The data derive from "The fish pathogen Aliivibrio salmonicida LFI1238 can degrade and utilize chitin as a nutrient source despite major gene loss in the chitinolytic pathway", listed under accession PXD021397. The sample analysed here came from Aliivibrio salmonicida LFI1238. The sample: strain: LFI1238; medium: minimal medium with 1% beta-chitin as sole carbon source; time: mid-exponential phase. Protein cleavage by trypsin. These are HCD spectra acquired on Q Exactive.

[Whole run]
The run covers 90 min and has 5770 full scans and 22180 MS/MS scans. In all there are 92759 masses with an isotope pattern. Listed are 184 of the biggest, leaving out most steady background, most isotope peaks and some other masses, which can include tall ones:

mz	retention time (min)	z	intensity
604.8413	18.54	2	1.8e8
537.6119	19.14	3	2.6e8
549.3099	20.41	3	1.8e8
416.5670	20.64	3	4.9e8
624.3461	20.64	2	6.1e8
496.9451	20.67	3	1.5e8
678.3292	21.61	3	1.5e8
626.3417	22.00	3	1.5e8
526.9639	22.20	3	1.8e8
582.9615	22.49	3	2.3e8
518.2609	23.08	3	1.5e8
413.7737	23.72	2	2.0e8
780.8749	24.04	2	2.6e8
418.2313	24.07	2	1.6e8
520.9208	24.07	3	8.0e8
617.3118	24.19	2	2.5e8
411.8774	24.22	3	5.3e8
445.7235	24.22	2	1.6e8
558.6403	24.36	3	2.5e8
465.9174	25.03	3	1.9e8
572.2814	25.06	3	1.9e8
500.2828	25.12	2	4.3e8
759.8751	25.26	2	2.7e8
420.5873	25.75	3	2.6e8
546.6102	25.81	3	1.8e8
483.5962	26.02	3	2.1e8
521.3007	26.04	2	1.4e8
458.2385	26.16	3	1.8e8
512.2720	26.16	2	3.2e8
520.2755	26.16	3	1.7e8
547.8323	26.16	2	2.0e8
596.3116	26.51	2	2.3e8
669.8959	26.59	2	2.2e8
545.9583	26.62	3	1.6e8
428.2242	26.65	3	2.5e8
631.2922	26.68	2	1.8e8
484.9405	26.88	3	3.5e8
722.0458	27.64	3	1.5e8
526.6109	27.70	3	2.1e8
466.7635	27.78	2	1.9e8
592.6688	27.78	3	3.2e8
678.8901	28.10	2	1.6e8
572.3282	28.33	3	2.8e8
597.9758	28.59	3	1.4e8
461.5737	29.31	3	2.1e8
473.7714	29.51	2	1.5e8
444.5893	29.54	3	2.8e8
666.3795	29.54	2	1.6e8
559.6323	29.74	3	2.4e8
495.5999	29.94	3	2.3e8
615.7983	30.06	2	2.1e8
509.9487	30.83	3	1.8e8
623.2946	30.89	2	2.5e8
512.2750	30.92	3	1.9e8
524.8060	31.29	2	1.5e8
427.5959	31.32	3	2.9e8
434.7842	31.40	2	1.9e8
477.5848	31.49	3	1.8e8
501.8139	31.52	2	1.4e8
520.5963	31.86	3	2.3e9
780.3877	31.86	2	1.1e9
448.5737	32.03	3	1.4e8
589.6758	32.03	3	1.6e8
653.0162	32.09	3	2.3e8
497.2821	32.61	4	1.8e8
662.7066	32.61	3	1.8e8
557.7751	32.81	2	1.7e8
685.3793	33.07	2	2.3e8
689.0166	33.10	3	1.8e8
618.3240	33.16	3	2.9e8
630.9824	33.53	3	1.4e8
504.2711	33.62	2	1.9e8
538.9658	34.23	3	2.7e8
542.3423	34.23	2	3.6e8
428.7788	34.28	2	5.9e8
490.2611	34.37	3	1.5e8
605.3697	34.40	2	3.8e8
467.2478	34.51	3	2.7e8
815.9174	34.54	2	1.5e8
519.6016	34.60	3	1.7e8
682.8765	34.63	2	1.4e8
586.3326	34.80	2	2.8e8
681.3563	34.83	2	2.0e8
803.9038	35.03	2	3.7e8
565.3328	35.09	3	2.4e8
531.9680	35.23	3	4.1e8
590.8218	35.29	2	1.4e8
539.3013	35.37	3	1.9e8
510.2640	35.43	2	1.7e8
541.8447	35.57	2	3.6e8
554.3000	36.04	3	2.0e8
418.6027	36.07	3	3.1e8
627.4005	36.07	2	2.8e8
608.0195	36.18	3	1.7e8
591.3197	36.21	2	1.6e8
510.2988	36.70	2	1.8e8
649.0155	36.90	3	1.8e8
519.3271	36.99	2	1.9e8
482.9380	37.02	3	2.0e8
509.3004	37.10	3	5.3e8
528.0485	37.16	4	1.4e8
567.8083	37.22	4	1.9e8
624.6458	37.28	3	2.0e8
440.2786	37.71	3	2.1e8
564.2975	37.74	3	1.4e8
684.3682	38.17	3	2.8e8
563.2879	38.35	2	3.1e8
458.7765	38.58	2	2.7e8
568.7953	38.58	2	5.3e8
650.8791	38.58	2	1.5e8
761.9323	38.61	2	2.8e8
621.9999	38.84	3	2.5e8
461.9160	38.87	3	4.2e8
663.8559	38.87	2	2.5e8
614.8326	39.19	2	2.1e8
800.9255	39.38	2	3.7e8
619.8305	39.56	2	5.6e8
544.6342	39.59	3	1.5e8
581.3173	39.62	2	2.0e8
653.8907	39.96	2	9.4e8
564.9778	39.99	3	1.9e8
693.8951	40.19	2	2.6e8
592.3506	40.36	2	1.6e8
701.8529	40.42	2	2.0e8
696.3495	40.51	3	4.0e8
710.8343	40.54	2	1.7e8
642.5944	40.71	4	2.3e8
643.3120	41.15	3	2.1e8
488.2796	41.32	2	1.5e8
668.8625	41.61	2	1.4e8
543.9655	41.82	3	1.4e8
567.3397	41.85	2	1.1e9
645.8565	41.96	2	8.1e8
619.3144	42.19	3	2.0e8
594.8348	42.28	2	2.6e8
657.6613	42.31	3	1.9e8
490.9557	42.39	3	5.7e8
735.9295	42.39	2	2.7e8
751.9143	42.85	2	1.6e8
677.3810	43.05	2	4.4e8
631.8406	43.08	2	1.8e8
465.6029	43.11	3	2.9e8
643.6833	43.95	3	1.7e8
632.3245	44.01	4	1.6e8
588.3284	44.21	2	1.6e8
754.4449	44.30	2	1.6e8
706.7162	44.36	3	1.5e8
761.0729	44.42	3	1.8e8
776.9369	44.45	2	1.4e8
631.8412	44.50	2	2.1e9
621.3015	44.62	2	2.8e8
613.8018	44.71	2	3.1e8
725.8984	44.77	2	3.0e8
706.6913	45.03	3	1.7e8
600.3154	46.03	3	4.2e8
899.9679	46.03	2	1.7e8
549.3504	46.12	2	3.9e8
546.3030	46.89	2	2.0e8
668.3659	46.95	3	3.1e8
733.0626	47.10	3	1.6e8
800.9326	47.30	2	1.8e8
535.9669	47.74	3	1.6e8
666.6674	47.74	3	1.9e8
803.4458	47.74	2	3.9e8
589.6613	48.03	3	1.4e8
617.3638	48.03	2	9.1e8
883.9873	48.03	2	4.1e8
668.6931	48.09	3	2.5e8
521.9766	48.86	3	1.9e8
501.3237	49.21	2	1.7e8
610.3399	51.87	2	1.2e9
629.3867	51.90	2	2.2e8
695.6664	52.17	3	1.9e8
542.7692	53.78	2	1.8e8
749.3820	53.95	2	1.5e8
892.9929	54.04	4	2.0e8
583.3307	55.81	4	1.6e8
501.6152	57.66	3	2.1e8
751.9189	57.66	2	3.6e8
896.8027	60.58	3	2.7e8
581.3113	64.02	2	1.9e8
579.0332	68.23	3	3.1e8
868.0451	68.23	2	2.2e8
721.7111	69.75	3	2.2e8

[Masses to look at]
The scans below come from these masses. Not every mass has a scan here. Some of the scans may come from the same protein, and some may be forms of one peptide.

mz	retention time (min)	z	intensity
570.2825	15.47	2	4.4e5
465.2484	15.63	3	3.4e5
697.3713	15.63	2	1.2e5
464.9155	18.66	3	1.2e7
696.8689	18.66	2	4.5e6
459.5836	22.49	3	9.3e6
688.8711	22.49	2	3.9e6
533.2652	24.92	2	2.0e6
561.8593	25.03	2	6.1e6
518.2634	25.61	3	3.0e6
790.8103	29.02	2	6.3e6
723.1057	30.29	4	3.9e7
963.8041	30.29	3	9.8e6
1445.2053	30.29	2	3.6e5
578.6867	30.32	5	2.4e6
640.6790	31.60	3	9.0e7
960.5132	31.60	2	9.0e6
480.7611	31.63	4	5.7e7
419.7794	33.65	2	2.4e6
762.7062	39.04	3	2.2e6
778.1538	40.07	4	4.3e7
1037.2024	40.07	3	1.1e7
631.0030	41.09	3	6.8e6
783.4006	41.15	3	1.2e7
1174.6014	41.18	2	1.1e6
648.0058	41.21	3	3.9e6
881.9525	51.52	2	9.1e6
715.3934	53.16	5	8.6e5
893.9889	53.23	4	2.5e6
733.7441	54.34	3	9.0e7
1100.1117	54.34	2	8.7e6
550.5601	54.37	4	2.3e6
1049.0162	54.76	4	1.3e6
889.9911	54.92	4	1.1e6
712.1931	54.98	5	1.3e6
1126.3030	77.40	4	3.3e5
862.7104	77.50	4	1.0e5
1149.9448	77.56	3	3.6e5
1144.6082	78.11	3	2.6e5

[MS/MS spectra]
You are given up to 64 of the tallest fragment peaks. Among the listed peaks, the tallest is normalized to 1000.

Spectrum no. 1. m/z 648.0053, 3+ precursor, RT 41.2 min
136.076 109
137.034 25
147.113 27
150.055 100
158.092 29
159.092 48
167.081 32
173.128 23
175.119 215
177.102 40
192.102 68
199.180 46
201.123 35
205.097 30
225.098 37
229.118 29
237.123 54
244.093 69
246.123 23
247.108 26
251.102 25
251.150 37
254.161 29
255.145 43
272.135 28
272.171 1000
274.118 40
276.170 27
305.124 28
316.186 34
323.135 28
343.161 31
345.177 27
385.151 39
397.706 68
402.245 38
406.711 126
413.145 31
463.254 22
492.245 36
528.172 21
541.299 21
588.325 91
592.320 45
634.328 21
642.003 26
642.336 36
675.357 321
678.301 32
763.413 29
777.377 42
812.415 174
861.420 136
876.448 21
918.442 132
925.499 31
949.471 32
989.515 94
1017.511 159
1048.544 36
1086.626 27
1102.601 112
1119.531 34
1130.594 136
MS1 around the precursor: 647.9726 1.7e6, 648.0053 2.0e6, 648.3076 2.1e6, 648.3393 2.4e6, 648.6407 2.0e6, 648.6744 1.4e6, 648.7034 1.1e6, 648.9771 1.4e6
Ranking: no reliable match

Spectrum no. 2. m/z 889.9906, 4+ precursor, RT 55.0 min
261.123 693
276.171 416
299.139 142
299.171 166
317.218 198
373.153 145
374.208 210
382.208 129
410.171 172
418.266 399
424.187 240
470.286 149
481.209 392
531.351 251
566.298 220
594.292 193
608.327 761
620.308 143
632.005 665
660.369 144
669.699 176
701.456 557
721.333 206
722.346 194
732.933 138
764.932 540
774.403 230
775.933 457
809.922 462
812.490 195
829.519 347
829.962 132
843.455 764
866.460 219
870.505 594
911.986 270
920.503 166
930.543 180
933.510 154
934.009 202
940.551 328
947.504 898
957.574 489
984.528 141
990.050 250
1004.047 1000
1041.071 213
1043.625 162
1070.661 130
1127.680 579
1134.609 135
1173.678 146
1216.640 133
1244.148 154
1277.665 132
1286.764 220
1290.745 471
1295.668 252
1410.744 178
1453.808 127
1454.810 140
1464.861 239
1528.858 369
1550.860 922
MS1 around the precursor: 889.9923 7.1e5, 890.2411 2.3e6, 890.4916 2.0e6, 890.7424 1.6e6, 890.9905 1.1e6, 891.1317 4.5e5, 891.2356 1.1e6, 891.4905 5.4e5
Ranking:
* FKGEMQPGITLRDLVHAIPYYGIQQGLLTVAK, probability 0.99
Source protein: Aconitate hydratase B (acnB, B6EL27)
Labelled peaks:
317.218	y3
418.266	y4
531.351	y5
701.456	y7
829.519	y8
957.574	y9
1070.661	y10
1127.680	y11
1290.745	y12
1453.808	y13
1550.860	y14
775.933	y14^2
276.171	b2
721.333	b6
843.455	b15^2
911.986	b16^2
608.327	b16^3
947.504	b17^2
632.005	b17^3
1004.047	b18^2
669.699	b18^3
1244.148	b22^2
812.490	y8-17
940.551	y9-17
470.286	y9-18^2
261.123	int. PY
299.171	int. GIQ
374.208	int. IPY
424.187	int. PYY
481.209	int. PYYG
594.292	int. PYYGI
722.346	int. PYYGIQ
1454.810	y13 iso1

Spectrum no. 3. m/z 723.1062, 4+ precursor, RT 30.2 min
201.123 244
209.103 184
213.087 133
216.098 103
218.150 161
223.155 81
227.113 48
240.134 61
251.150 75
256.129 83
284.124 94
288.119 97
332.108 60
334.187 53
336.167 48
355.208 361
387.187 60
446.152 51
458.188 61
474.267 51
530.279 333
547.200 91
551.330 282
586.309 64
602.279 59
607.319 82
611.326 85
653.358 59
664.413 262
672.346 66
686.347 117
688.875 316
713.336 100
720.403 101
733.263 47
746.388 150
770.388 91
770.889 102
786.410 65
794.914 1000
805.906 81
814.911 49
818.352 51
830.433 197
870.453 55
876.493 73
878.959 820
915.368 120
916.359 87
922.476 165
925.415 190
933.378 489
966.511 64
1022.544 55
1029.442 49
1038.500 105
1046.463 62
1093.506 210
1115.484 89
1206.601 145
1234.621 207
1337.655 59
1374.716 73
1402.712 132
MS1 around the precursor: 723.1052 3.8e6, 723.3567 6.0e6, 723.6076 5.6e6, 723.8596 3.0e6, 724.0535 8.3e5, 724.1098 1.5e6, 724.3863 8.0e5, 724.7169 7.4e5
Ranking:
* VTGETNTDDLSPAPDAWSRPDIPVHAK, probability 0.99
Source protein: Aconitate hydratase B (acnB, B6EL27)
Labelled peaks:
218.150	y2
355.208	y3
551.330	y5
664.413	y6
876.493	y8
653.358	y11^2
688.875	y12^2
746.388	y13^2
794.914	y14^2
530.279	y14^3
830.433	y15^2
878.959	y16^2
586.309	y16^3
922.476	y17^2
201.123	b2
387.187	b4
602.279	b6
818.352	b8
933.378	b9
1046.463	b10
870.453	y16-17^2
240.134	b3-18
915.368	b9-18
916.359	b9-17
1029.442	b10-17
1115.484	b11-18
209.103	int. HA
213.087	int. PD
216.098	int. TN
256.129	int. SPA
284.124	int. APD
288.119	int. TGE
332.108	int. TDD
334.187	int. PVH
446.152	int. NTDD
713.336	int. PDAWSR

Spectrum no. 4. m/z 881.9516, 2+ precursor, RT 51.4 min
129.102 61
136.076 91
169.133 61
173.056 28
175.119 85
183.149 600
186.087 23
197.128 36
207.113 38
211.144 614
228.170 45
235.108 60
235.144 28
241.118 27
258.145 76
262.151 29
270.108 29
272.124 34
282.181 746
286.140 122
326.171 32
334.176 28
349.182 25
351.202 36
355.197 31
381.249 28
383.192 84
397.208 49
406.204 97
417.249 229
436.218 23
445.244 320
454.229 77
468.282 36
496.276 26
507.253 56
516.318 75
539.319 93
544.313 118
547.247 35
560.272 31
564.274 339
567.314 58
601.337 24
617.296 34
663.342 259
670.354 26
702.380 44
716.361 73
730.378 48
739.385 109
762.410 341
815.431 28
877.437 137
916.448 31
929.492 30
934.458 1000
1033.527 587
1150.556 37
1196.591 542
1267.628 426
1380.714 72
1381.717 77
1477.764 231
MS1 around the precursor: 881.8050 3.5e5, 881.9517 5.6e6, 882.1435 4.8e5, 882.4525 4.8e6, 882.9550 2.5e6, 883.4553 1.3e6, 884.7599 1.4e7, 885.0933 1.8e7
Ranking:
* DGIPLAYVGDVVGTGSSR, probability 0.99
Source protein: Aconitate hydratase B (acnB, B6EL27)
Labelled peaks:
175.119	y1
262.151	y2
349.182	y3
406.204	y4
507.253	y5
564.274	y6
663.342	y7
762.410	y8
877.437	y9
934.458	y10
1033.527	y11
1196.591	y12
1267.628	y13
1380.714	y14
1477.764	y15
739.385	y15^2
173.056	b2
286.140	b3
383.192	b4
496.276	b5
567.314	b6
730.378	b7
547.247	y6-17
916.448	y10-18
815.431	y17-18^2
258.145	a3
355.197	a4
468.282	a5
539.319	a6
702.380	a7
183.149	int. IP-28
207.113	int. AY-28
211.144	int. IP
235.108	int. AY
272.124	int. VGD
282.181	int. PLA
334.176	int. AYV
381.249	int. GIPL
445.244	int. PLAY
544.313	int. PLAYV
601.337	int. PLAYVG
136.076	immonium Y
1381.717	y14 iso1

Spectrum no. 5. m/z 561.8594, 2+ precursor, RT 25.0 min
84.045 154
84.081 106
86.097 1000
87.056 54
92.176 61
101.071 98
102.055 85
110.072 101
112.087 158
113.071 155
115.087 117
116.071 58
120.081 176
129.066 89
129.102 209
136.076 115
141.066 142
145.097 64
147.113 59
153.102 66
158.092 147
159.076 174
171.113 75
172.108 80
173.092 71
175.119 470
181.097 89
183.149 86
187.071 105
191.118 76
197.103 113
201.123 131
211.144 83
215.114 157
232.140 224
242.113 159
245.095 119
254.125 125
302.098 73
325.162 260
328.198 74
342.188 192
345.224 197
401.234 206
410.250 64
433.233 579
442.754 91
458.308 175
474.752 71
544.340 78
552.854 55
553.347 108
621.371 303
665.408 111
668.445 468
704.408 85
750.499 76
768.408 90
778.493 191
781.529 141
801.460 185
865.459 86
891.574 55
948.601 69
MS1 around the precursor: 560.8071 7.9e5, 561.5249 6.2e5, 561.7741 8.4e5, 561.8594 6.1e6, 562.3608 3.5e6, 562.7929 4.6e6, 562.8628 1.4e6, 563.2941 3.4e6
Ranking:
* AGGRIPLIIGR, probability 0.99
Source protein: Aconitate hydratase B (acnB, B6EL27)
Labelled peaks:
175.119	y1
232.140	y2
345.224	y3
458.308	y4
668.445	y6
781.529	y7
129.066	b2
342.188	b4
665.408	b7
778.493	b8
891.574	b9
948.601	b10
215.114	y2-17
328.198	y3-17
325.162	b4-17
101.071	a2
158.092	a3
750.499	a8
552.854	prec-18^2
553.347	prec-17^2
171.113	int. IG
183.149	int. IP-28
211.144	int. IP
86.097	immonium L/I
112.087	immonium R-17

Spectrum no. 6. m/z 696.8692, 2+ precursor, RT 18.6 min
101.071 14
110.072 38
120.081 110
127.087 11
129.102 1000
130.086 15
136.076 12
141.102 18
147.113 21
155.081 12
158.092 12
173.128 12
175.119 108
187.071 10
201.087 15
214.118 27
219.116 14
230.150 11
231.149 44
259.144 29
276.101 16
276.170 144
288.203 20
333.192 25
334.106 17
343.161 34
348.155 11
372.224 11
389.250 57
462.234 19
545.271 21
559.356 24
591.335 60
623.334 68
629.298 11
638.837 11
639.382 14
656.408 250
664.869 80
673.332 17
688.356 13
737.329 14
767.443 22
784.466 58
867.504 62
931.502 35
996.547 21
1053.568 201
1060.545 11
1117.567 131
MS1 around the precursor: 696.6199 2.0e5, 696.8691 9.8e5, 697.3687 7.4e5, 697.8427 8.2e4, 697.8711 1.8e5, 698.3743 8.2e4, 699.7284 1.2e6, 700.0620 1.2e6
Ranking:
* FKGEM(+15.99)QPGITLR, probability 0.99
Source protein: Aconitate hydratase B (acnB, B6EL27)
Labelled peaks:
175.119	y1
288.203	y2
389.250	y3
559.356	y5
656.408	y6
784.466	y7
931.502	y8
1060.545	y9
1117.567	y10
623.334	y11^2
276.170	b2
333.192	b3
462.234	b4
737.329	b6
158.092	y1-17
372.224	y3-17
639.382	y6-17
767.443	y7-17
867.504	y8-64
996.547	y9-64
1053.568	y10-64
591.335	y11-64^2
259.144	b2-17
545.271	b5-64
673.332	b6-64
664.869	prec-64^2
688.356	prec-17^2
334.106	int. GEM(+15.99)
101.071	immonium Q
120.081	immonium F

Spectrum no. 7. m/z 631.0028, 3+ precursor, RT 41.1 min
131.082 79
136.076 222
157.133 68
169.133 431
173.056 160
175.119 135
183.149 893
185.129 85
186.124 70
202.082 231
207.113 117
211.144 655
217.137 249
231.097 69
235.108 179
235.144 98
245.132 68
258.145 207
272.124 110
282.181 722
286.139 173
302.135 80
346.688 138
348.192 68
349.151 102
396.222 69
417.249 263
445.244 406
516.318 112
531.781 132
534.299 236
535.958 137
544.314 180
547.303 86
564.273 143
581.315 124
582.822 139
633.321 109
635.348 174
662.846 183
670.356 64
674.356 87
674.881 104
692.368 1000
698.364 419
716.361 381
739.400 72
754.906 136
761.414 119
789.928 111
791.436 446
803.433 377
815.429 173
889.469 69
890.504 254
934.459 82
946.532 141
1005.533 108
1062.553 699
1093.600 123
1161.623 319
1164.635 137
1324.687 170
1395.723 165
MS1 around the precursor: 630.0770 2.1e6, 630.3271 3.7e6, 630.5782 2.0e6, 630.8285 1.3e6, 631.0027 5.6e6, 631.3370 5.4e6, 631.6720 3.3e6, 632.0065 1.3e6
Relative to scan 4, the neutral mass is about 128.10 Da heavier. The peaks in common include that scan's b2 and b3. Shifted by that mass: that scan's y4 to 534.299 (y5 here), y5 to 635.348 (y6 here), y6 to 692.368 (y7 here), y7 to 791.436 (y8 here), y8 to 890.504 (y9 here).
Ranking:
* DGIPLAYVGDVVGTGSSRK, probability 0.99
Source protein: Aconitate hydratase B (acnB, B6EL27)
Labelled peaks:
534.299	y5
635.348	y6
692.368	y7
346.688	y7^2
791.436	y8
396.222	y8^2
890.504	y9
1005.533	y10
1062.553	y11
531.781	y11^2
1161.623	y12
581.315	y12^2
1324.687	y13
662.846	y13^2
1395.723	y14
698.364	y14^2
754.906	y15^2
803.433	y16^2
535.958	y16^3
173.056	b2
286.139	b3
674.356	y7-18
258.145	a3
157.133	int. LA-28
183.149	int. IP-28
185.129	int. LA
207.113	int. AY-28
211.144	int. IP
235.108	int. AY
272.124	int. VGD
282.181	int. PLA
348.192	int. LAY
445.244	int. PLAY
544.314	int. PLAYV
136.076	immonium Y
Further peaks fit a co-eluting peptide: LMSNFFAQTEALAFGKKEETVR/4 at m/z 630.08, with y1 175.119, b2 245.132, y5 633.321, y6 761.414, y8 946.532, y9 1093.600, y10 1164.635

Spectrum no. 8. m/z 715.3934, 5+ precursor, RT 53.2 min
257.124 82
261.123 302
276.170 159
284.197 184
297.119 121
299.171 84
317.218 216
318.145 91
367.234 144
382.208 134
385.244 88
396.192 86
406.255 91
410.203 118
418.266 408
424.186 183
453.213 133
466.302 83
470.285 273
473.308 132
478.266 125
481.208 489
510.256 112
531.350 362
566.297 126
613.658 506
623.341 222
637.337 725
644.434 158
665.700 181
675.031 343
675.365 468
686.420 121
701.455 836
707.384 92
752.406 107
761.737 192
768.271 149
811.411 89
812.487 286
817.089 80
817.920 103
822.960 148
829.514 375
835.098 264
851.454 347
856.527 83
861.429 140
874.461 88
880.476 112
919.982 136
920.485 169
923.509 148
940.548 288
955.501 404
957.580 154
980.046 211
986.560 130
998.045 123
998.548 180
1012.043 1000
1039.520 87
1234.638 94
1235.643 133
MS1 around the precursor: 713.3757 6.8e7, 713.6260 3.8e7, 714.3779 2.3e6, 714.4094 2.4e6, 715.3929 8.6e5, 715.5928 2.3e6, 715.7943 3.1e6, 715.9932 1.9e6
Against scan 2, this peptide measures about 16.00 Da heavier. The peaks in common include scan 2's b2, y3, y4, y5, y7, y8 and y9. Moved by the same mass, divided by the ion's charge: scan 2's b15^2 to 851.454, b16^2 to 919.982, b16^3 to 613.658, b17^2 to 955.501, b17^3 to 637.337.
Ranking:
* FKGEM(+15.99)QPGITLRDLVHAIPYYGIQQGLLTVAK, probability 0.90
Source protein: Aconitate hydratase B (acnB, B6EL27)
Labelled peaks:
317.218	y3
418.266	y4
531.350	y5
644.434	y6
701.455	y7
829.514	y8
957.580	y9
276.170	b2
851.454	b15^2
919.982	b16^2
613.658	b16^3
955.501	b17^2
637.337	b17^3
1012.043	b18^2
675.031	b18^3
707.384	b19^3
761.737	b20^3
835.098	b22^3
812.487	y8-17
406.255	y8-18^2
940.548	y9-17
470.285	y9-18^2
257.124	int. QQ
261.123	int. PY
284.197	int. GLL
299.171	int. GIQ
385.244	int. GITL
424.186	int. PYY
481.208	int. PYYG
675.365	b18^3 iso1
920.485	b16^2 iso1

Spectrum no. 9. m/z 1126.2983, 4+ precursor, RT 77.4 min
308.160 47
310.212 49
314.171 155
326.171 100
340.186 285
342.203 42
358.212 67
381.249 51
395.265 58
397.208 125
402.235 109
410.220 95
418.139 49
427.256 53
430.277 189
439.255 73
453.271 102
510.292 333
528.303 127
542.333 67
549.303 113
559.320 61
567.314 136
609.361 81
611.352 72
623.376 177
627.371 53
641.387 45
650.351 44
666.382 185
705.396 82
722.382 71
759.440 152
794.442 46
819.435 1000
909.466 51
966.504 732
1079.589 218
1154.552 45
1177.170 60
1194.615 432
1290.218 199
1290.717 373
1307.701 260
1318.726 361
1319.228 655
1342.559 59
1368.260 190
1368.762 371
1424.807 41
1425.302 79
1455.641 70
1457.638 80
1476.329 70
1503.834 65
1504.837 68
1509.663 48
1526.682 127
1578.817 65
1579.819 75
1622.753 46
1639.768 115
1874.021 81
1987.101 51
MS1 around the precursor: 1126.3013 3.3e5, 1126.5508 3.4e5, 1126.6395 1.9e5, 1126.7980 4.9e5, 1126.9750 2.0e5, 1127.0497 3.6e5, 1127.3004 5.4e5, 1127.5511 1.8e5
Ranking:
* IAPIFYNTM(+15.99)EDSGALPIELNVQDMNMGDVIDIFPYEGVVR, probability 0.90
Source protein: Aconitate hydratase B (acnB, B6EL27)
Labelled peaks:
430.277	y4
559.320	y5
722.382	y6
410.220	y7^2
966.504	y8
1079.589	y9
1194.615	y10
1307.701	y11
1578.817	y14
395.265	b4
542.333	b5
705.396	b6
819.435	b7
1455.641	b13
1526.682	b14
1639.768	b15
1509.663	b14-17
1622.753	b15-17
340.186	int. PIE
342.203	int. IDI
358.212	int. PIF
418.139	int. NMGD
453.271	int. LPIE
567.314	int. PIELN
666.382	int. PIELNV
1579.819	y14 iso1
Further peaks fit a co-eluting peptide: AIELTIVGPEGPLVIGVVDAFREAGLPIFGPTK/3 at m/z 1125.97, with b3 314.171, y4 402.235, b4 427.256, b5 528.303, y5 549.303, b6 641.387, y7 759.440, y14 1503.834, y18 1874.021, y19 1987.101

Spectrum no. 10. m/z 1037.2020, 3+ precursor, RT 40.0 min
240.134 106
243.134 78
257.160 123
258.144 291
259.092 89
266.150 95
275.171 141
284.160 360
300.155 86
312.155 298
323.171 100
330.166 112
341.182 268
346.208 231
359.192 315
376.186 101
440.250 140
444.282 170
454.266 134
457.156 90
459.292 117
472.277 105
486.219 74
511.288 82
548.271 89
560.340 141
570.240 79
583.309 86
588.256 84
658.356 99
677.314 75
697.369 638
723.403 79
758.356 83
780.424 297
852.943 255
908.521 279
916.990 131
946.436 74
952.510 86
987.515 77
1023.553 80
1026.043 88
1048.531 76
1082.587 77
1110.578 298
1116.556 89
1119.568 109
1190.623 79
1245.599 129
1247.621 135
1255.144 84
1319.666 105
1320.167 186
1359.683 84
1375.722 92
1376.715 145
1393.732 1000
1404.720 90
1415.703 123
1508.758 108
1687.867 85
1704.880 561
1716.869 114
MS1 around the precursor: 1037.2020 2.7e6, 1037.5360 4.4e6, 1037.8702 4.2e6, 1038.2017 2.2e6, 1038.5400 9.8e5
Ranking:
* TSLGLEETDLFAKPVDPSVSDKGYTLAQK, probability 0.99
Source protein: Aconitate hydratase B (acnB, B6EL27)
Labelled peaks:
275.171	y2
346.208	y3
459.292	y4
560.340	y5
723.403	y6
780.424	y7
908.521	y8
1023.553	y9
1110.578	y10
1393.732	y13
697.369	y13^2
1508.758	y14
1704.880	y16
852.943	y16^2
916.990	y17^2
952.510	y18^2
1026.043	y19^2
1082.587	y20^2
1190.623	y22^2
1255.144	y23^2
1319.666	y24^2
1404.720	y26^2
359.192	b4
472.277	b5
946.436	b9
1716.869	b16
257.160	y2-18
258.144	y2-17
1375.722	y13-18
1376.715	y13-17
1687.867	y16-17
284.160	b3-18
341.182	b4-18
454.266	b5-18
583.309	b6-18
444.282	a5
243.134	int. LE
259.092	int. EE
300.155	int. GLE
312.155	int. PVD
330.166	int. TDL
376.186	int. DLF
440.250	int. KPVD
486.219	int. PSVSD
1320.167	y24^2 iso1

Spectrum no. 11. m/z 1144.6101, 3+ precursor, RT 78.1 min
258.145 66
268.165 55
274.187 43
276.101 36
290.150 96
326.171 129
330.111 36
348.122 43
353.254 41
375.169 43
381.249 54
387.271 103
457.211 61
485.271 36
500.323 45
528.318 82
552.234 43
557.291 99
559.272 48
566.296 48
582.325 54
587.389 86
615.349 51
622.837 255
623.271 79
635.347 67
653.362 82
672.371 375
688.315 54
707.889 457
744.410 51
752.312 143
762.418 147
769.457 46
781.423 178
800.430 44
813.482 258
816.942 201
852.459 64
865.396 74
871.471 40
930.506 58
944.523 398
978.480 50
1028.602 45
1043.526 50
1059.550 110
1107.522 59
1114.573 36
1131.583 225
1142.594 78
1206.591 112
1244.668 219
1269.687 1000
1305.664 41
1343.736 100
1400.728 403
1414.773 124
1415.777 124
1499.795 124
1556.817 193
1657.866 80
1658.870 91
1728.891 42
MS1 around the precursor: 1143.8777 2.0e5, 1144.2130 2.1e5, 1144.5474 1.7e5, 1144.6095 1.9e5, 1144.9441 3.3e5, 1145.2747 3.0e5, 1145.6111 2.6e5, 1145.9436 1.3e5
Ranking:
* FPLGISFPAGSGLVAFAAATGVMPLDMPESILVR, probability 0.95
Source protein: Aconitate hydratase B (acnB, B6EL27)
Labelled peaks:
274.187	y2
387.271	y3
587.389	y5
813.482	y7
944.523	y8
1059.550	y9
1269.687	y11
635.347	y11^2
1400.728	y12
1499.795	y13
1556.817	y14
1657.866	y15
1728.891	y16
528.318	b5
615.349	b6
762.418	b7
930.506	b9
1131.583	b12
1244.668	b13
1343.736	b14
1414.773	b15
744.410	b7-18
500.323	a5
258.145	int. GIS
268.165	int. PLG
290.150	int. AFA
326.171	int. PLD
381.249	int. PLGI
457.211	int. MPLD
1415.777	b15 iso1
1658.870	y15 iso1

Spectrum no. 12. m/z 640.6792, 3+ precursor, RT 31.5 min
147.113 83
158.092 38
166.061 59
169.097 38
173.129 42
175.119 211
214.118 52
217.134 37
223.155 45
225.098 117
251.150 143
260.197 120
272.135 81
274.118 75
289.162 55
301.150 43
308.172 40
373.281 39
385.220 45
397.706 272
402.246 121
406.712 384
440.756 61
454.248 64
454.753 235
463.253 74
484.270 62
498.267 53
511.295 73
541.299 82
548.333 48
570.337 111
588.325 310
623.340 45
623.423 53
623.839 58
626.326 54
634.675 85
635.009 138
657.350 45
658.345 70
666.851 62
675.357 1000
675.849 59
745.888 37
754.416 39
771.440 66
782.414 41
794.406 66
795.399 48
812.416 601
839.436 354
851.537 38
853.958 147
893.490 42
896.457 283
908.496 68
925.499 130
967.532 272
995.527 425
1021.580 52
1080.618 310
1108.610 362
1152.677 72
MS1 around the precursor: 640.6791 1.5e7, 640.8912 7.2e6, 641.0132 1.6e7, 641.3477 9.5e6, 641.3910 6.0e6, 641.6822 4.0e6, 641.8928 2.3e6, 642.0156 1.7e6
Ranking:
* GGVSLRPGDGVIHSWLNR, probability 0.99
Source protein: Aconitate hydratase B (acnB, B6EL27)
Labelled peaks:
175.119	y1
289.162	y2
402.246	y3
588.325	y4
675.357	y5
812.416	y6
406.712	y6^2
925.499	y7
463.253	y7^2
541.299	y9^2
675.849	y12^2
853.958	y15^2
214.118	b3
301.150	b4
570.337	b6
839.436	b9
896.457	b10
995.527	b11
498.267	b11^2
1108.610	b12
623.340	b13^2
666.851	b14^2
158.092	y1-17
272.135	y2-17
385.220	y3-17
657.350	y5-18
794.406	y6-18
397.706	y6-18^2
454.248	y7-18^2
658.345	b14-17^2
967.532	a11
1080.618	a12
634.675	prec-18^3
223.155	int. IH-28
225.098	int. HS
251.150	int. IH
274.118	int. SW
623.839	b13^2 iso1
635.009	prec-18^3 iso1
Further peaks fit a co-eluting peptide: KGPFIDLHLLK/2 at m/z 640.89, with y1 147.113, y2 260.197, y3 373.281, y5 623.423, b7 771.440, y7 851.537, b8 908.496, b9 1021.580, y10 1152.677

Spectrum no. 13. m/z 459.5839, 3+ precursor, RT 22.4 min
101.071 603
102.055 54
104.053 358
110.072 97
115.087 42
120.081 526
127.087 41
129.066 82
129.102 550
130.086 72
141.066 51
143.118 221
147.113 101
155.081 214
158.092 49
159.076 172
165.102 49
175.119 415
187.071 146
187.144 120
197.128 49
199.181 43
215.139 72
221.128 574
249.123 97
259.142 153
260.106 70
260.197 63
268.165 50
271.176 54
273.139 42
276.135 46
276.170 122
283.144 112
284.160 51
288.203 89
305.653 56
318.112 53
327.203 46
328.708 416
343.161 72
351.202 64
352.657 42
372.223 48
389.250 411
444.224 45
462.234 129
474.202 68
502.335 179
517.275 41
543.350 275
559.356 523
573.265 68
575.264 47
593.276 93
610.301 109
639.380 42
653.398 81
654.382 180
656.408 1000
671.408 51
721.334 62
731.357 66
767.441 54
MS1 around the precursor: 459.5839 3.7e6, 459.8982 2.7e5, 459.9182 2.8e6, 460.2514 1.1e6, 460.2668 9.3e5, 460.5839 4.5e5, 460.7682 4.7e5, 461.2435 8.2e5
Relative to scan 6, the neutral mass is about 15.99 Da lighter. Shared peaks include that scan's b2, b4, y1, y2, y3, y5 and y6. Moved by the same mass: scan 6's b6 to 721.334.
Ranking:
* FKGEMQPGITLR, probability 0.99
Source protein: Aconitate hydratase B (acnB, B6EL27)
Labelled peaks:
175.119	y1
288.203	y2
389.250	y3
502.335	y4
559.356	y5
656.408	y6
328.708	y6^2
276.170	b2
462.234	b4
593.276	b5
721.334	b6
158.092	y1-17
271.176	y2-17
372.223	y3-17
639.380	y6-17
767.441	y7-17
259.142	b2-17
444.224	b4-18
575.264	b5-18
352.657	b6-17^2
127.087	int. PG-28
155.081	int. PG
159.076	int. GE-28
187.071	int. GE
187.144	int. IT-28
197.128	int. IT-18
215.139	int. IT
260.106	int. MQ
268.165	int. PGI
318.112	int. GEM
101.071	immonium Q
102.055	immonium E
104.053	immonium M
120.081	immonium F

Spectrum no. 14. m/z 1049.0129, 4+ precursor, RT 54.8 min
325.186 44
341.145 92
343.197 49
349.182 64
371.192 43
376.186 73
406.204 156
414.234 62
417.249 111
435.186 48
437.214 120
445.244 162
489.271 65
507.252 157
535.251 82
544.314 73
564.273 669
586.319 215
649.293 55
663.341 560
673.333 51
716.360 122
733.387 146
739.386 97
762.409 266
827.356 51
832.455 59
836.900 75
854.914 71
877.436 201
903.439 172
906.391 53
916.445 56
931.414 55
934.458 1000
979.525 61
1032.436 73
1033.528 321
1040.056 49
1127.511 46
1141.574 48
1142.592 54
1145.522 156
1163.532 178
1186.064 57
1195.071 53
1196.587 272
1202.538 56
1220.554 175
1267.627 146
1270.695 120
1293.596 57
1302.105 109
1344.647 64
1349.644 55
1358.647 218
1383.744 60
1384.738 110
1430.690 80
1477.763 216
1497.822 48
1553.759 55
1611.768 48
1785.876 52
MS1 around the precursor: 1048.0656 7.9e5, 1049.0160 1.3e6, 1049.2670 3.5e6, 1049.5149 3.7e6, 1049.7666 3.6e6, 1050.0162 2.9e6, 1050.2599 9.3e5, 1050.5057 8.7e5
Compared with scan 4, this peptide measures about 2430.13 Da heavier. Shared peaks include that scan's y8, y9, y10, y11, y12, y13, y15 and y15^2.
Ranking:
* EGIHPDQEGSIGPINQIEEMQKDGIPLAYVGDVVGTGSSR, probability 0.99
Source protein: Aconitate hydratase B (acnB, B6EL27)
Labelled peaks:
349.182	y3
406.204	y4
507.252	y5
564.273	y6
663.341	y7
762.409	y8
877.436	y9
934.458	y10
1033.528	y11
1196.587	y12
1267.627	y13
1477.763	y15
739.386	y15^2
437.214	b4
649.293	b6
906.391	b8
1163.532	b11
1220.554	b12
1430.690	b14
836.900	b16^2
1785.876	b17
1302.105	b24^2
1358.647	b25^2
916.445	y10-18
1032.436	b10-18
1145.522	b11-18
1202.538	b12-18
1293.596	b24-17^2
1349.644	b25-18^2
325.186	int. PIN
341.145	int. PDQ
371.192	int. QIE
414.234	int. KDGI
435.186	int. YVGD
445.244	int. PLAY
544.314	int. PLAYV

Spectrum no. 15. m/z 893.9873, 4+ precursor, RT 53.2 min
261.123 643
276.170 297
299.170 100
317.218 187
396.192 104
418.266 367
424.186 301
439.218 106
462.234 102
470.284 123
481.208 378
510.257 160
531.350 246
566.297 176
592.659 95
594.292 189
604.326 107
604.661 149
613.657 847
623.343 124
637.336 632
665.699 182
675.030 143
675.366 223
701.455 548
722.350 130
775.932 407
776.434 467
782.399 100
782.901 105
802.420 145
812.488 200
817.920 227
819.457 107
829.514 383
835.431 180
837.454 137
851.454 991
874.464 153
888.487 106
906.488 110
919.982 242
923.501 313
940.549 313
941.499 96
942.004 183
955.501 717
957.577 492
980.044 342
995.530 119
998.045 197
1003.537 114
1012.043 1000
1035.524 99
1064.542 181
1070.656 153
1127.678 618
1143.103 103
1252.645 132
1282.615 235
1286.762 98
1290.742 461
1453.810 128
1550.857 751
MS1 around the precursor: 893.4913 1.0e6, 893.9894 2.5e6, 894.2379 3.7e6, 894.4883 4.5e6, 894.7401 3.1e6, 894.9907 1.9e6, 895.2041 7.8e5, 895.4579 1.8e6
The same neutral mass as scan 8, at another charge and at about the same time. Recurring here: that scan's b18^2, b18^3, y3, y4, y5, y7, y8 and y9.
Ranking:
* FKGEM(+15.99)QPGITLRDLVHAIPYYGIQQGLLTVAK, probability 0.99
Source protein: Aconitate hydratase B (acnB, B6EL27)
Labelled peaks:
317.218	y3
418.266	y4
531.350	y5
701.455	y7
829.514	y8
957.577	y9
1070.656	y10
1127.678	y11
1290.742	y12
1453.810	y13
1550.857	y14
775.932	y14^2
276.170	b2
462.234	b4
851.454	b15^2
919.982	b16^2
613.657	b16^3
955.501	b17^2
637.336	b17^3
1012.043	b18^2
675.030	b18^3
812.488	y8-17
940.549	y9-17
470.284	y9-18^2
1003.537	b18-17^2
261.123	int. PY
299.170	int. GIQ
424.186	int. PYY
481.208	int. PYYG
594.292	int. PYYGI
722.350	int. PYYGIQ
675.366	b18^3 iso1
776.434	y14^2 iso1

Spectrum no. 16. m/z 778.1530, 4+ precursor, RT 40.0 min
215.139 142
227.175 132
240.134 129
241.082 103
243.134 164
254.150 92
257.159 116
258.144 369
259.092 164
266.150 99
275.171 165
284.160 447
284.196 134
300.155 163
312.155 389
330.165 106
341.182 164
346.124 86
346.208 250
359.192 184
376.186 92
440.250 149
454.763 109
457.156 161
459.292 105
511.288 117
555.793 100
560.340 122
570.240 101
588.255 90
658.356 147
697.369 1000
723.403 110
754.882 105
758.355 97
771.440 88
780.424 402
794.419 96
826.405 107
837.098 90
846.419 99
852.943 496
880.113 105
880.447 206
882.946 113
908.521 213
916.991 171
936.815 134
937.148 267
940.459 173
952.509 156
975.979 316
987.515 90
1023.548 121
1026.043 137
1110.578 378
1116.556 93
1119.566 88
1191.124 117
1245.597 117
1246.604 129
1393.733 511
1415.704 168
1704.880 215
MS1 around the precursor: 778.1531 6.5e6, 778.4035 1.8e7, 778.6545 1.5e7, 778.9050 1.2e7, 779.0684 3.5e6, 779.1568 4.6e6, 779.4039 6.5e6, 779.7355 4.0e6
Same neutral mass as scan 10, in a different charge state and at about the same time. Recurring here: scan 10's y10, y13, y13^2, y16, y16^2, y17^2, y18^2 and y19^2.
Ranking:
* TSLGLEETDLFAKPVDPSVSDKGYTLAQK, probability 0.99
Source protein: Aconitate hydratase B (acnB, B6EL27)
Labelled peaks:
275.171	y2
346.208	y3
459.292	y4
560.340	y5
723.403	y6
780.424	y7
908.521	y8
454.763	y8^2
1023.548	y9
1110.578	y10
555.793	y10^2
1393.733	y13
697.369	y13^2
754.882	y14^2
1704.880	y16
852.943	y16^2
916.991	y17^2
952.509	y18^2
1026.043	y19^2
837.098	y23^3
880.113	y24^3
936.815	y26^3
359.192	b4
257.159	y2-18
258.144	y2-17
284.160	b3-18
341.182	b4-18
215.139	int. TL
241.082	int. EE-18
243.134	int. LE
259.092	int. EE
284.196	int. LGL
300.155	int. GLE
312.155	int. PVD
330.165	int. TDL
346.124	int. ETD
376.186	int. DLF
440.250	int. KPVD
880.447	y24^3 iso1
937.148	y26^3 iso1

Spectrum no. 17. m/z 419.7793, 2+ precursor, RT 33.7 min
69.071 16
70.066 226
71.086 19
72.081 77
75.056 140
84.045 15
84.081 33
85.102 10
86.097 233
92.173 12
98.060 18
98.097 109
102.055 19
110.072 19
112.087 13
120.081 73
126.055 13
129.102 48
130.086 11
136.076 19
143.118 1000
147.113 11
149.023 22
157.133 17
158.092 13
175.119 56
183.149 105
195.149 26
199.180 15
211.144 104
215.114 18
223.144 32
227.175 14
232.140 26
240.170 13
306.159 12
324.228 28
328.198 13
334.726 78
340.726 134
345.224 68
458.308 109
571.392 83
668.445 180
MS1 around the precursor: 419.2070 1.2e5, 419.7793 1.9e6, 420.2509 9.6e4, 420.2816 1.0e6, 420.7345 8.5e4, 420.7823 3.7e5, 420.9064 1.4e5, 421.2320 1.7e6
Against scan 5, the neutral mass is about 284.16 Da lighter. The peaks in common include scan 5's y1, y2, y3, y4 and y6.
Ranking:
* (+57.02)-IPLIIGR, probability 0.90
Source protein: Aconitate hydratase B (acnB, B6EL27)
Labelled peaks:
175.119	y1
232.140	y2
345.224	y3
458.308	y4
571.392	y5
668.445	y6
334.726	y6^2
158.092	y1-17
215.114	y2-17
328.198	y3-17
143.118	a1
240.170	a2
183.149	int. PL-28
199.180	int. LI-28
211.144	int. PL
227.175	int. LI
324.228	int. PLI
70.066	immonium P
86.097	immonium L/I
112.087	immonium R-17

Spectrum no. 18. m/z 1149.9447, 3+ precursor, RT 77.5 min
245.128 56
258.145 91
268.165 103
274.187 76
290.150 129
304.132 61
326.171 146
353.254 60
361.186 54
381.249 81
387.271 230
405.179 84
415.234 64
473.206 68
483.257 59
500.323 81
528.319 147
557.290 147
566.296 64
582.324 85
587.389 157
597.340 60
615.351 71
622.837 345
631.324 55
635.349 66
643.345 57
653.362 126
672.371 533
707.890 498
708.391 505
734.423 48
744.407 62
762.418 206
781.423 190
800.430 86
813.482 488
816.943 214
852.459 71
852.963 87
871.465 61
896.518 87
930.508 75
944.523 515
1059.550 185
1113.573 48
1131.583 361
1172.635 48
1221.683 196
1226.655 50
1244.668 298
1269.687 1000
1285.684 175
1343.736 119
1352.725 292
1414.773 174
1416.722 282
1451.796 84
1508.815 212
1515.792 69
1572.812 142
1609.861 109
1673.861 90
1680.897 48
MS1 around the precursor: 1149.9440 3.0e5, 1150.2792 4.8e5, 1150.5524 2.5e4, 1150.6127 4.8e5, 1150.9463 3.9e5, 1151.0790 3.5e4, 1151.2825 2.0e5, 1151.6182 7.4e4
Compared with scan 11, the neutral mass is about 16.00 Da heavier. Shared peaks include scan 11's y2, y3, y5, y7, y8, y9, y11 and y11^2. Shifted by that mass: scan 11's y12 to 1416.722, y13 to 1515.792, y14 to 1572.812, y15 to 1673.861.
Ranking:
* FPLGISFPAGSGLVAFAAATGVM(+15.99)PLDMPESILVR, probability 0.95
Source protein: Aconitate hydratase B (acnB, B6EL27)
Labelled peaks:
274.187	y2
387.271	y3
587.389	y5
813.482	y7
944.523	y8
1059.550	y9
1172.635	y10
1269.687	y11
635.349	y11^2
1416.722	y12
1515.792	y13
1572.812	y14
1673.861	y15
245.128	b2
415.234	b4
528.319	b5
615.351	b6
762.418	b7
930.508	b9
1131.583	b12
1244.668	b13
1343.736	b14
1414.773	b15
1352.725	y12-64
1451.796	y13-64
1508.815	y14-64
1609.861	y15-64
1680.897	y16-64
597.340	b6-18
744.407	b7-18
1113.573	b12-18
1226.655	b13-18
500.323	a5
734.423	a7
258.145	int. GIS
268.165	int. PLG
290.150	int. AFA
304.132	int. GVM(+15.99)
326.171	int. PLD
361.186	int. AFAA
381.249	int. PLGI
405.179	int. TGVM(+15.99)
473.206	int. M(+15.99)PLD
483.257	int. PAGSGL

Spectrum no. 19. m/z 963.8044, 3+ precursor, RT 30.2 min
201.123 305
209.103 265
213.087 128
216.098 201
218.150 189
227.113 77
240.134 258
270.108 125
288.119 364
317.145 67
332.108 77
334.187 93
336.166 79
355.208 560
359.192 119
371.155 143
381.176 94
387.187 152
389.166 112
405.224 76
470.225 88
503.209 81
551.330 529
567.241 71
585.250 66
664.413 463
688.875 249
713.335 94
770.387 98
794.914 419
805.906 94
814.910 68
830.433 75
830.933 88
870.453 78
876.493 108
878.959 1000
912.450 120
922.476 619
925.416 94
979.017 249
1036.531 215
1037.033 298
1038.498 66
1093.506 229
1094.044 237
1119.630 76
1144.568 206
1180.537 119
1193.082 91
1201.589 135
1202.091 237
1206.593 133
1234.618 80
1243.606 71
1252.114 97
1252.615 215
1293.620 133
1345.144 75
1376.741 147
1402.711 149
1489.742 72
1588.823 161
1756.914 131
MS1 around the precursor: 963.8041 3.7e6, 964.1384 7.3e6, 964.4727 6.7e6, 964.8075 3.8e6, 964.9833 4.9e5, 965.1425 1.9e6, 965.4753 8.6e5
Same neutral mass as scan 3, at another charge and at about the same time. The peaks in common include that scan's y5, y6, y8, y12^2, y14^2, y15^2, y16^2 and y17^2.
Ranking:
* VTGETNTDDLSPAPDAWSRPDIPVHAK, probability 0.99
Source protein: Aconitate hydratase B (acnB, B6EL27)
Labelled peaks:
218.150	y2
355.208	y3
551.330	y5
664.413	y6
876.493	y8
1119.630	y10
1376.741	y12
688.875	y12^2
1588.823	y14
794.914	y14^2
830.433	y15^2
1756.914	y16
878.959	y16^2
922.476	y17^2
979.017	y18^2
1036.531	y19^2
1094.044	y20^2
1144.568	y21^2
1201.589	y22^2
1252.114	y23^2
1345.144	y25^2
201.123	b2
387.187	b4
870.453	y16-17^2
1193.082	y22-17^2
1243.606	y23-17^2
240.134	b3-18
470.225	b5-18
585.250	b6-17
359.192	a4
209.103	int. HA
213.087	int. PD
216.098	int. TN
270.108	int. TGE-18
288.119	int. TGE
317.145	int. TNT
332.108	int. TDD
334.187	int. PVH
381.176	int. PAPD
389.166	int. TGET
405.224	int. PVHA
713.335	int. PDAWSR
830.933	y15^2 iso1
1037.033	y19^2 iso1
1202.091	y22^2 iso1
1252.615	y23^2 iso1

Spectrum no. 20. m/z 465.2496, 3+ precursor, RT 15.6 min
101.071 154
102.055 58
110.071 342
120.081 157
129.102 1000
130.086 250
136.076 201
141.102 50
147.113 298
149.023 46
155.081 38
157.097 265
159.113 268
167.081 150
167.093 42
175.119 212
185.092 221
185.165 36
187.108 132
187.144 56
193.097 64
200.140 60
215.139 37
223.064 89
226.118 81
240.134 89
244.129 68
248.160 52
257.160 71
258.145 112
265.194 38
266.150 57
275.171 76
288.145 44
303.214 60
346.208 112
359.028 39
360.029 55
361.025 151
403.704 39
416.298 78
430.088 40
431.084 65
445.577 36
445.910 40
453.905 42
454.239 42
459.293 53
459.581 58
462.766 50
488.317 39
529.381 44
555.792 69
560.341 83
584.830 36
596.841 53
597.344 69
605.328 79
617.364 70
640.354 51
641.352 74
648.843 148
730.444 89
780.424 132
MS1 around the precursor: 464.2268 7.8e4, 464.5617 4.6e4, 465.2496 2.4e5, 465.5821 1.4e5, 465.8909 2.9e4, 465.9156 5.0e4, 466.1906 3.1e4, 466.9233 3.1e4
Relative to scan 16, the neutral mass is about 1715.86 Da lighter. Shared peaks include scan 16's y2, y3, y4, y5, y7 and y10^2.
Ranking:
* PSVSDKGYTLAQK, probability 0.99
Source protein: Aconitate hydratase B (acnB, B6EL27)
Labelled peaks:
147.113	y1
275.171	y2
346.208	y3
459.293	y4
560.341	y5
780.424	y7
555.792	y10^2
605.328	y11^2
648.843	y12^2
185.092	b2
129.102	y1-18
130.086	y1-17
257.160	y2-18
258.145	y2-17
167.081	b2-18
266.150	b3-18
157.097	a2
101.071	immonium Q
136.076	immonium Y

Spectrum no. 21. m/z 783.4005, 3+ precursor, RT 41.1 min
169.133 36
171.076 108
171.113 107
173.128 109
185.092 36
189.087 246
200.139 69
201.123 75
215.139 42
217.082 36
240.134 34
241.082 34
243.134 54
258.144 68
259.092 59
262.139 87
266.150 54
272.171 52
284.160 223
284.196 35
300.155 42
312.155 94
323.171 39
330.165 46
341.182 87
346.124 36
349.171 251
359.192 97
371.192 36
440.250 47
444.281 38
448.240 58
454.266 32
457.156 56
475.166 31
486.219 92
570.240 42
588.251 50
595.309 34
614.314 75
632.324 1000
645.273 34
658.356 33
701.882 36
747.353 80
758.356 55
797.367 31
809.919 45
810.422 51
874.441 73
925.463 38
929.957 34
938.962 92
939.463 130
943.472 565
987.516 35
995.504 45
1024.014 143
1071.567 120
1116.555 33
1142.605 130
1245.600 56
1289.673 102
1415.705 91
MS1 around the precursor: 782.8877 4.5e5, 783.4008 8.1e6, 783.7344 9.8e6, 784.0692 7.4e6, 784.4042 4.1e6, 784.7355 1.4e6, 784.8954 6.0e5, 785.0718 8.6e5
Compared with scan 16, the neutral mass is about 761.40 Da lighter. The peaks in common include scan 16's b4. Moved by the same mass: that scan's y9 to 262.139 (y2 here), y10 to 349.171 (y3 here), y13 to 632.324 (y6 here), y16 to 943.472 (y9 here).
Ranking:
* TSLGLEETDLFAKPVDPSVSDK, probability 0.99
Source protein: Aconitate hydratase B (acnB, B6EL27)
Labelled peaks:
262.139	y2
349.171	y3
448.240	y4
632.324	y6
747.353	y7
943.472	y9
1071.567	y10
1142.605	y11
1289.673	y12
701.882	y13^2
809.919	y15^2
874.441	y16^2
938.962	y17^2
995.504	y18^2
1024.014	y19^2
189.087	b2
359.192	b4
614.314	y6-18
925.463	y9-18
929.957	y17-18^2
171.076	b2-18
284.160	b3-18
341.182	b4-18
454.266	b5-18
171.113	int. LG
173.128	int. SL-28
185.092	int. PS
200.139	int. AK
201.123	int. SL
215.139	int. LE-28
217.082	int. TD
240.134	int. SLG-18
241.082	int. EE-18
243.134	int. LE
258.144	int. SLG
259.092	int. EE
284.196	int. LGL
300.155	int. GLE
312.155	int. PVD
330.165	int. TDL
346.124	int. ETD
371.192	int. PSVS
440.250	int. KPVD
475.166	int. EETD
486.219	int. PSVSD
595.309	int. PVDPSV
810.422	y15^2 iso1
939.463	y17^2 iso1

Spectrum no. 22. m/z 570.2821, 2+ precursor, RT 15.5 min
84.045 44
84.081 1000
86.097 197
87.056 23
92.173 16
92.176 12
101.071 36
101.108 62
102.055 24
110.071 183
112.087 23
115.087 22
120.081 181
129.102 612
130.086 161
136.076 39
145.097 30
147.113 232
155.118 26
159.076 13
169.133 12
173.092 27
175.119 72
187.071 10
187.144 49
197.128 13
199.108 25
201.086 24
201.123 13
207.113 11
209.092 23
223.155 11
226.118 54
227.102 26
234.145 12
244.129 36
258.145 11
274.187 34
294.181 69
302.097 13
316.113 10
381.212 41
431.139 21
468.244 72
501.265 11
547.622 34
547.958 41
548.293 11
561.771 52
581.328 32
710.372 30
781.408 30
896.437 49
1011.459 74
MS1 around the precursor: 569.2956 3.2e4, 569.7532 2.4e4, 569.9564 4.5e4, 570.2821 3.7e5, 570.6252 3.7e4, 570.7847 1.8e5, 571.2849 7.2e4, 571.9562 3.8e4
Ranking:
* KDDAEISSFK, probability 0.99
Source protein: Aconitate hydratase B (acnB, B6EL27)
Labelled peaks:
147.113	y1
294.181	y2
381.212	y3
468.244	y4
581.328	y5
710.372	y6
781.408	y7
896.437	y8
1011.459	y9
244.129	b2
129.102	y1-18
130.086	y1-17
226.118	b2-18
227.102	b2-17
101.108	a1
561.771	prec-17^2
302.097	int. DDA
316.113	int. DAE
431.139	int. DDAE
84.045	immonium E-18
84.081	immonium K-17
86.097	immonium L/I
102.055	immonium E
120.081	immonium F

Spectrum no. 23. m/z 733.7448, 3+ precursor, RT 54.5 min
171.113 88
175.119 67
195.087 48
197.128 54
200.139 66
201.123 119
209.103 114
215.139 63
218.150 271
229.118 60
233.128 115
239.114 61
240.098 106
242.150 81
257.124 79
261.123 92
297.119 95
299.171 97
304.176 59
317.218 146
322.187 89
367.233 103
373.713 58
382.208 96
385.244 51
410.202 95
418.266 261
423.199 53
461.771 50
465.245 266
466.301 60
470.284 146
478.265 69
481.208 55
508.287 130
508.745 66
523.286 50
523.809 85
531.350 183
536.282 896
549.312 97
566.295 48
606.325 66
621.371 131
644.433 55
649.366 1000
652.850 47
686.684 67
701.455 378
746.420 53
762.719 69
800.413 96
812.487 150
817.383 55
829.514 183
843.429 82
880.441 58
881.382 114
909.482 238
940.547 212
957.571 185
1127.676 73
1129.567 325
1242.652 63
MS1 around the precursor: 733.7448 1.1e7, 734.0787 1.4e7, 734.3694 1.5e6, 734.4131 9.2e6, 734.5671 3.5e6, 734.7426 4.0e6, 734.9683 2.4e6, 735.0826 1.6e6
Relative to scan 2, this peptide measures about 1357.72 Da lighter. Recurring here: scan 2's y3, y4, y5, y7, y8, y9 and y11. Shifted by that mass, divided by the ion's charge: that scan's b16^2 to 233.128 (b4^2 here).
Ranking:
* DLVHAIPYYGIQQGLLTVAK, probability 0.99
Source protein: Aconitate hydratase B (acnB, B6EL27)
Labelled peaks:
218.150	y2
317.218	y3
418.266	y4
531.350	y5
644.433	y6
701.455	y7
829.514	y8
957.571	y9
1127.676	y11
229.118	b2
465.245	b4
233.128	b4^2
536.282	b5
649.366	b6
746.420	b7
373.713	b7^2
909.482	b8
1129.567	b10
1242.652	b11
200.139	y2-18
812.487	y8-17
940.547	y9-17
470.284	y9-18^2
201.123	a2
508.287	a5
621.371	a6
171.113	int. GI
197.128	int. LT-18
209.103	int. HA
215.139	int. LT
242.150	int. IQ
257.124	int. QQ
261.123	int. PY
299.171	int. GIQ
322.187	int. HAI
385.244	int. GLLT
481.208	int. PYYG

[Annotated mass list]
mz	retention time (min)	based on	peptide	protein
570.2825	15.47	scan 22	KDDAEISSFK	acnB
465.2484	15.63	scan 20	PSVSDKGYTLAQK	acnB
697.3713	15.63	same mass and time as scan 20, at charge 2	PSVSDKGYTLAQK	acnB
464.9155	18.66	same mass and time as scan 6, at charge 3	FKGEM(+15.99)QPGITLR	acnB
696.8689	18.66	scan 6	FKGEM(+15.99)QPGITLR	acnB
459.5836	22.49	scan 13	FKGEMQPGITLR	acnB
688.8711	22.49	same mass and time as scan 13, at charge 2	FKGEMQPGITLR	acnB
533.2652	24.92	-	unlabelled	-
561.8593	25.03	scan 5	AGGRIPLIIGR	acnB
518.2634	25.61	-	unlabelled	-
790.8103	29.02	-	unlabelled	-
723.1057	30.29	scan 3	VTGETNTDDLSPAPDAWSRPDIPVHAK	acnB
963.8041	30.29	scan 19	VTGETNTDDLSPAPDAWSRPDIPVHAK	acnB
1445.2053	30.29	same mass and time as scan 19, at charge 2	VTGETNTDDLSPAPDAWSRPDIPVHAK	acnB
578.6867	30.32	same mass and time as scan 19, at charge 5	VTGETNTDDLSPAPDAWSRPDIPVHAK	acnB
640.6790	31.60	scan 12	GGVSLRPGDGVIHSWLNR	acnB
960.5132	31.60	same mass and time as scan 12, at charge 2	GGVSLRPGDGVIHSWLNR	acnB
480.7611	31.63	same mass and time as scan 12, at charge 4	GGVSLRPGDGVIHSWLNR	acnB
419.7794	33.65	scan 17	(+57.02)-IPLIIGR	acnB
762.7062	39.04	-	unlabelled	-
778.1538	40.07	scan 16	TSLGLEETDLFAKPVDPSVSDKGYTLAQK	acnB
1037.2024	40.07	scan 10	TSLGLEETDLFAKPVDPSVSDKGYTLAQK	acnB
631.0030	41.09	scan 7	DGIPLAYVGDVVGTGSSRK	acnB
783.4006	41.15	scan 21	TSLGLEETDLFAKPVDPSVSDK	acnB
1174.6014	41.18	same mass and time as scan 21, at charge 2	TSLGLEETDLFAKPVDPSVSDK	acnB
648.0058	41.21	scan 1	unlabelled	-
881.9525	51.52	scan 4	DGIPLAYVGDVVGTGSSR	acnB
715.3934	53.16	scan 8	FKGEM(+15.99)QPGITLRDLVHAIPYYGIQQGLLTVAK	acnB
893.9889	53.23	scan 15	FKGEM(+15.99)QPGITLRDLVHAIPYYGIQQGLLTVAK	acnB
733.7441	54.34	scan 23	DLVHAIPYYGIQQGLLTVAK	acnB
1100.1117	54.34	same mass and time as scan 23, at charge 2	DLVHAIPYYGIQQGLLTVAK	acnB
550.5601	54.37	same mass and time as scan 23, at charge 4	DLVHAIPYYGIQQGLLTVAK	acnB
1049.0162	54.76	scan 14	EGIHPDQEGSIGPINQIEEMQKDGIPLAYVGDVVGTGSSR	acnB
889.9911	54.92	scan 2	FKGEMQPGITLRDLVHAIPYYGIQQGLLTVAK	acnB
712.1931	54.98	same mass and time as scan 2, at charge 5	FKGEMQPGITLRDLVHAIPYYGIQQGLLTVAK	acnB
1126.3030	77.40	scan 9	IAPIFYNTM(+15.99)EDSGALPIELNVQDMNMGDVIDIFPYEGVVR	acnB
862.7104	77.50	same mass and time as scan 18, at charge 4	FPLGISFPAGSGLVAFAAATGVM(+15.99)PLDMPESILVR	acnB
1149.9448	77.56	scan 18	FPLGISFPAGSGLVAFAAATGVM(+15.99)PLDMPESILVR	acnB
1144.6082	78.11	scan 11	FPLGISFPAGSGLVAFAAATGVMPLDMPESILVR	acnB

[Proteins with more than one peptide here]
- Scans 2, 3, 4, 5, 6, 7, 8, 9, 10, 11, 12, 13, 14, 15, 16, 17, 18, 19, 20, 21, 22 and 23: 16 peptides of Aconitate hydratase B (acnB, B6EL27). These scans cover residues 173-199, 207-247, 278-327, 338-348, 356-384, 465-482 and 499-564 of its 862 residues.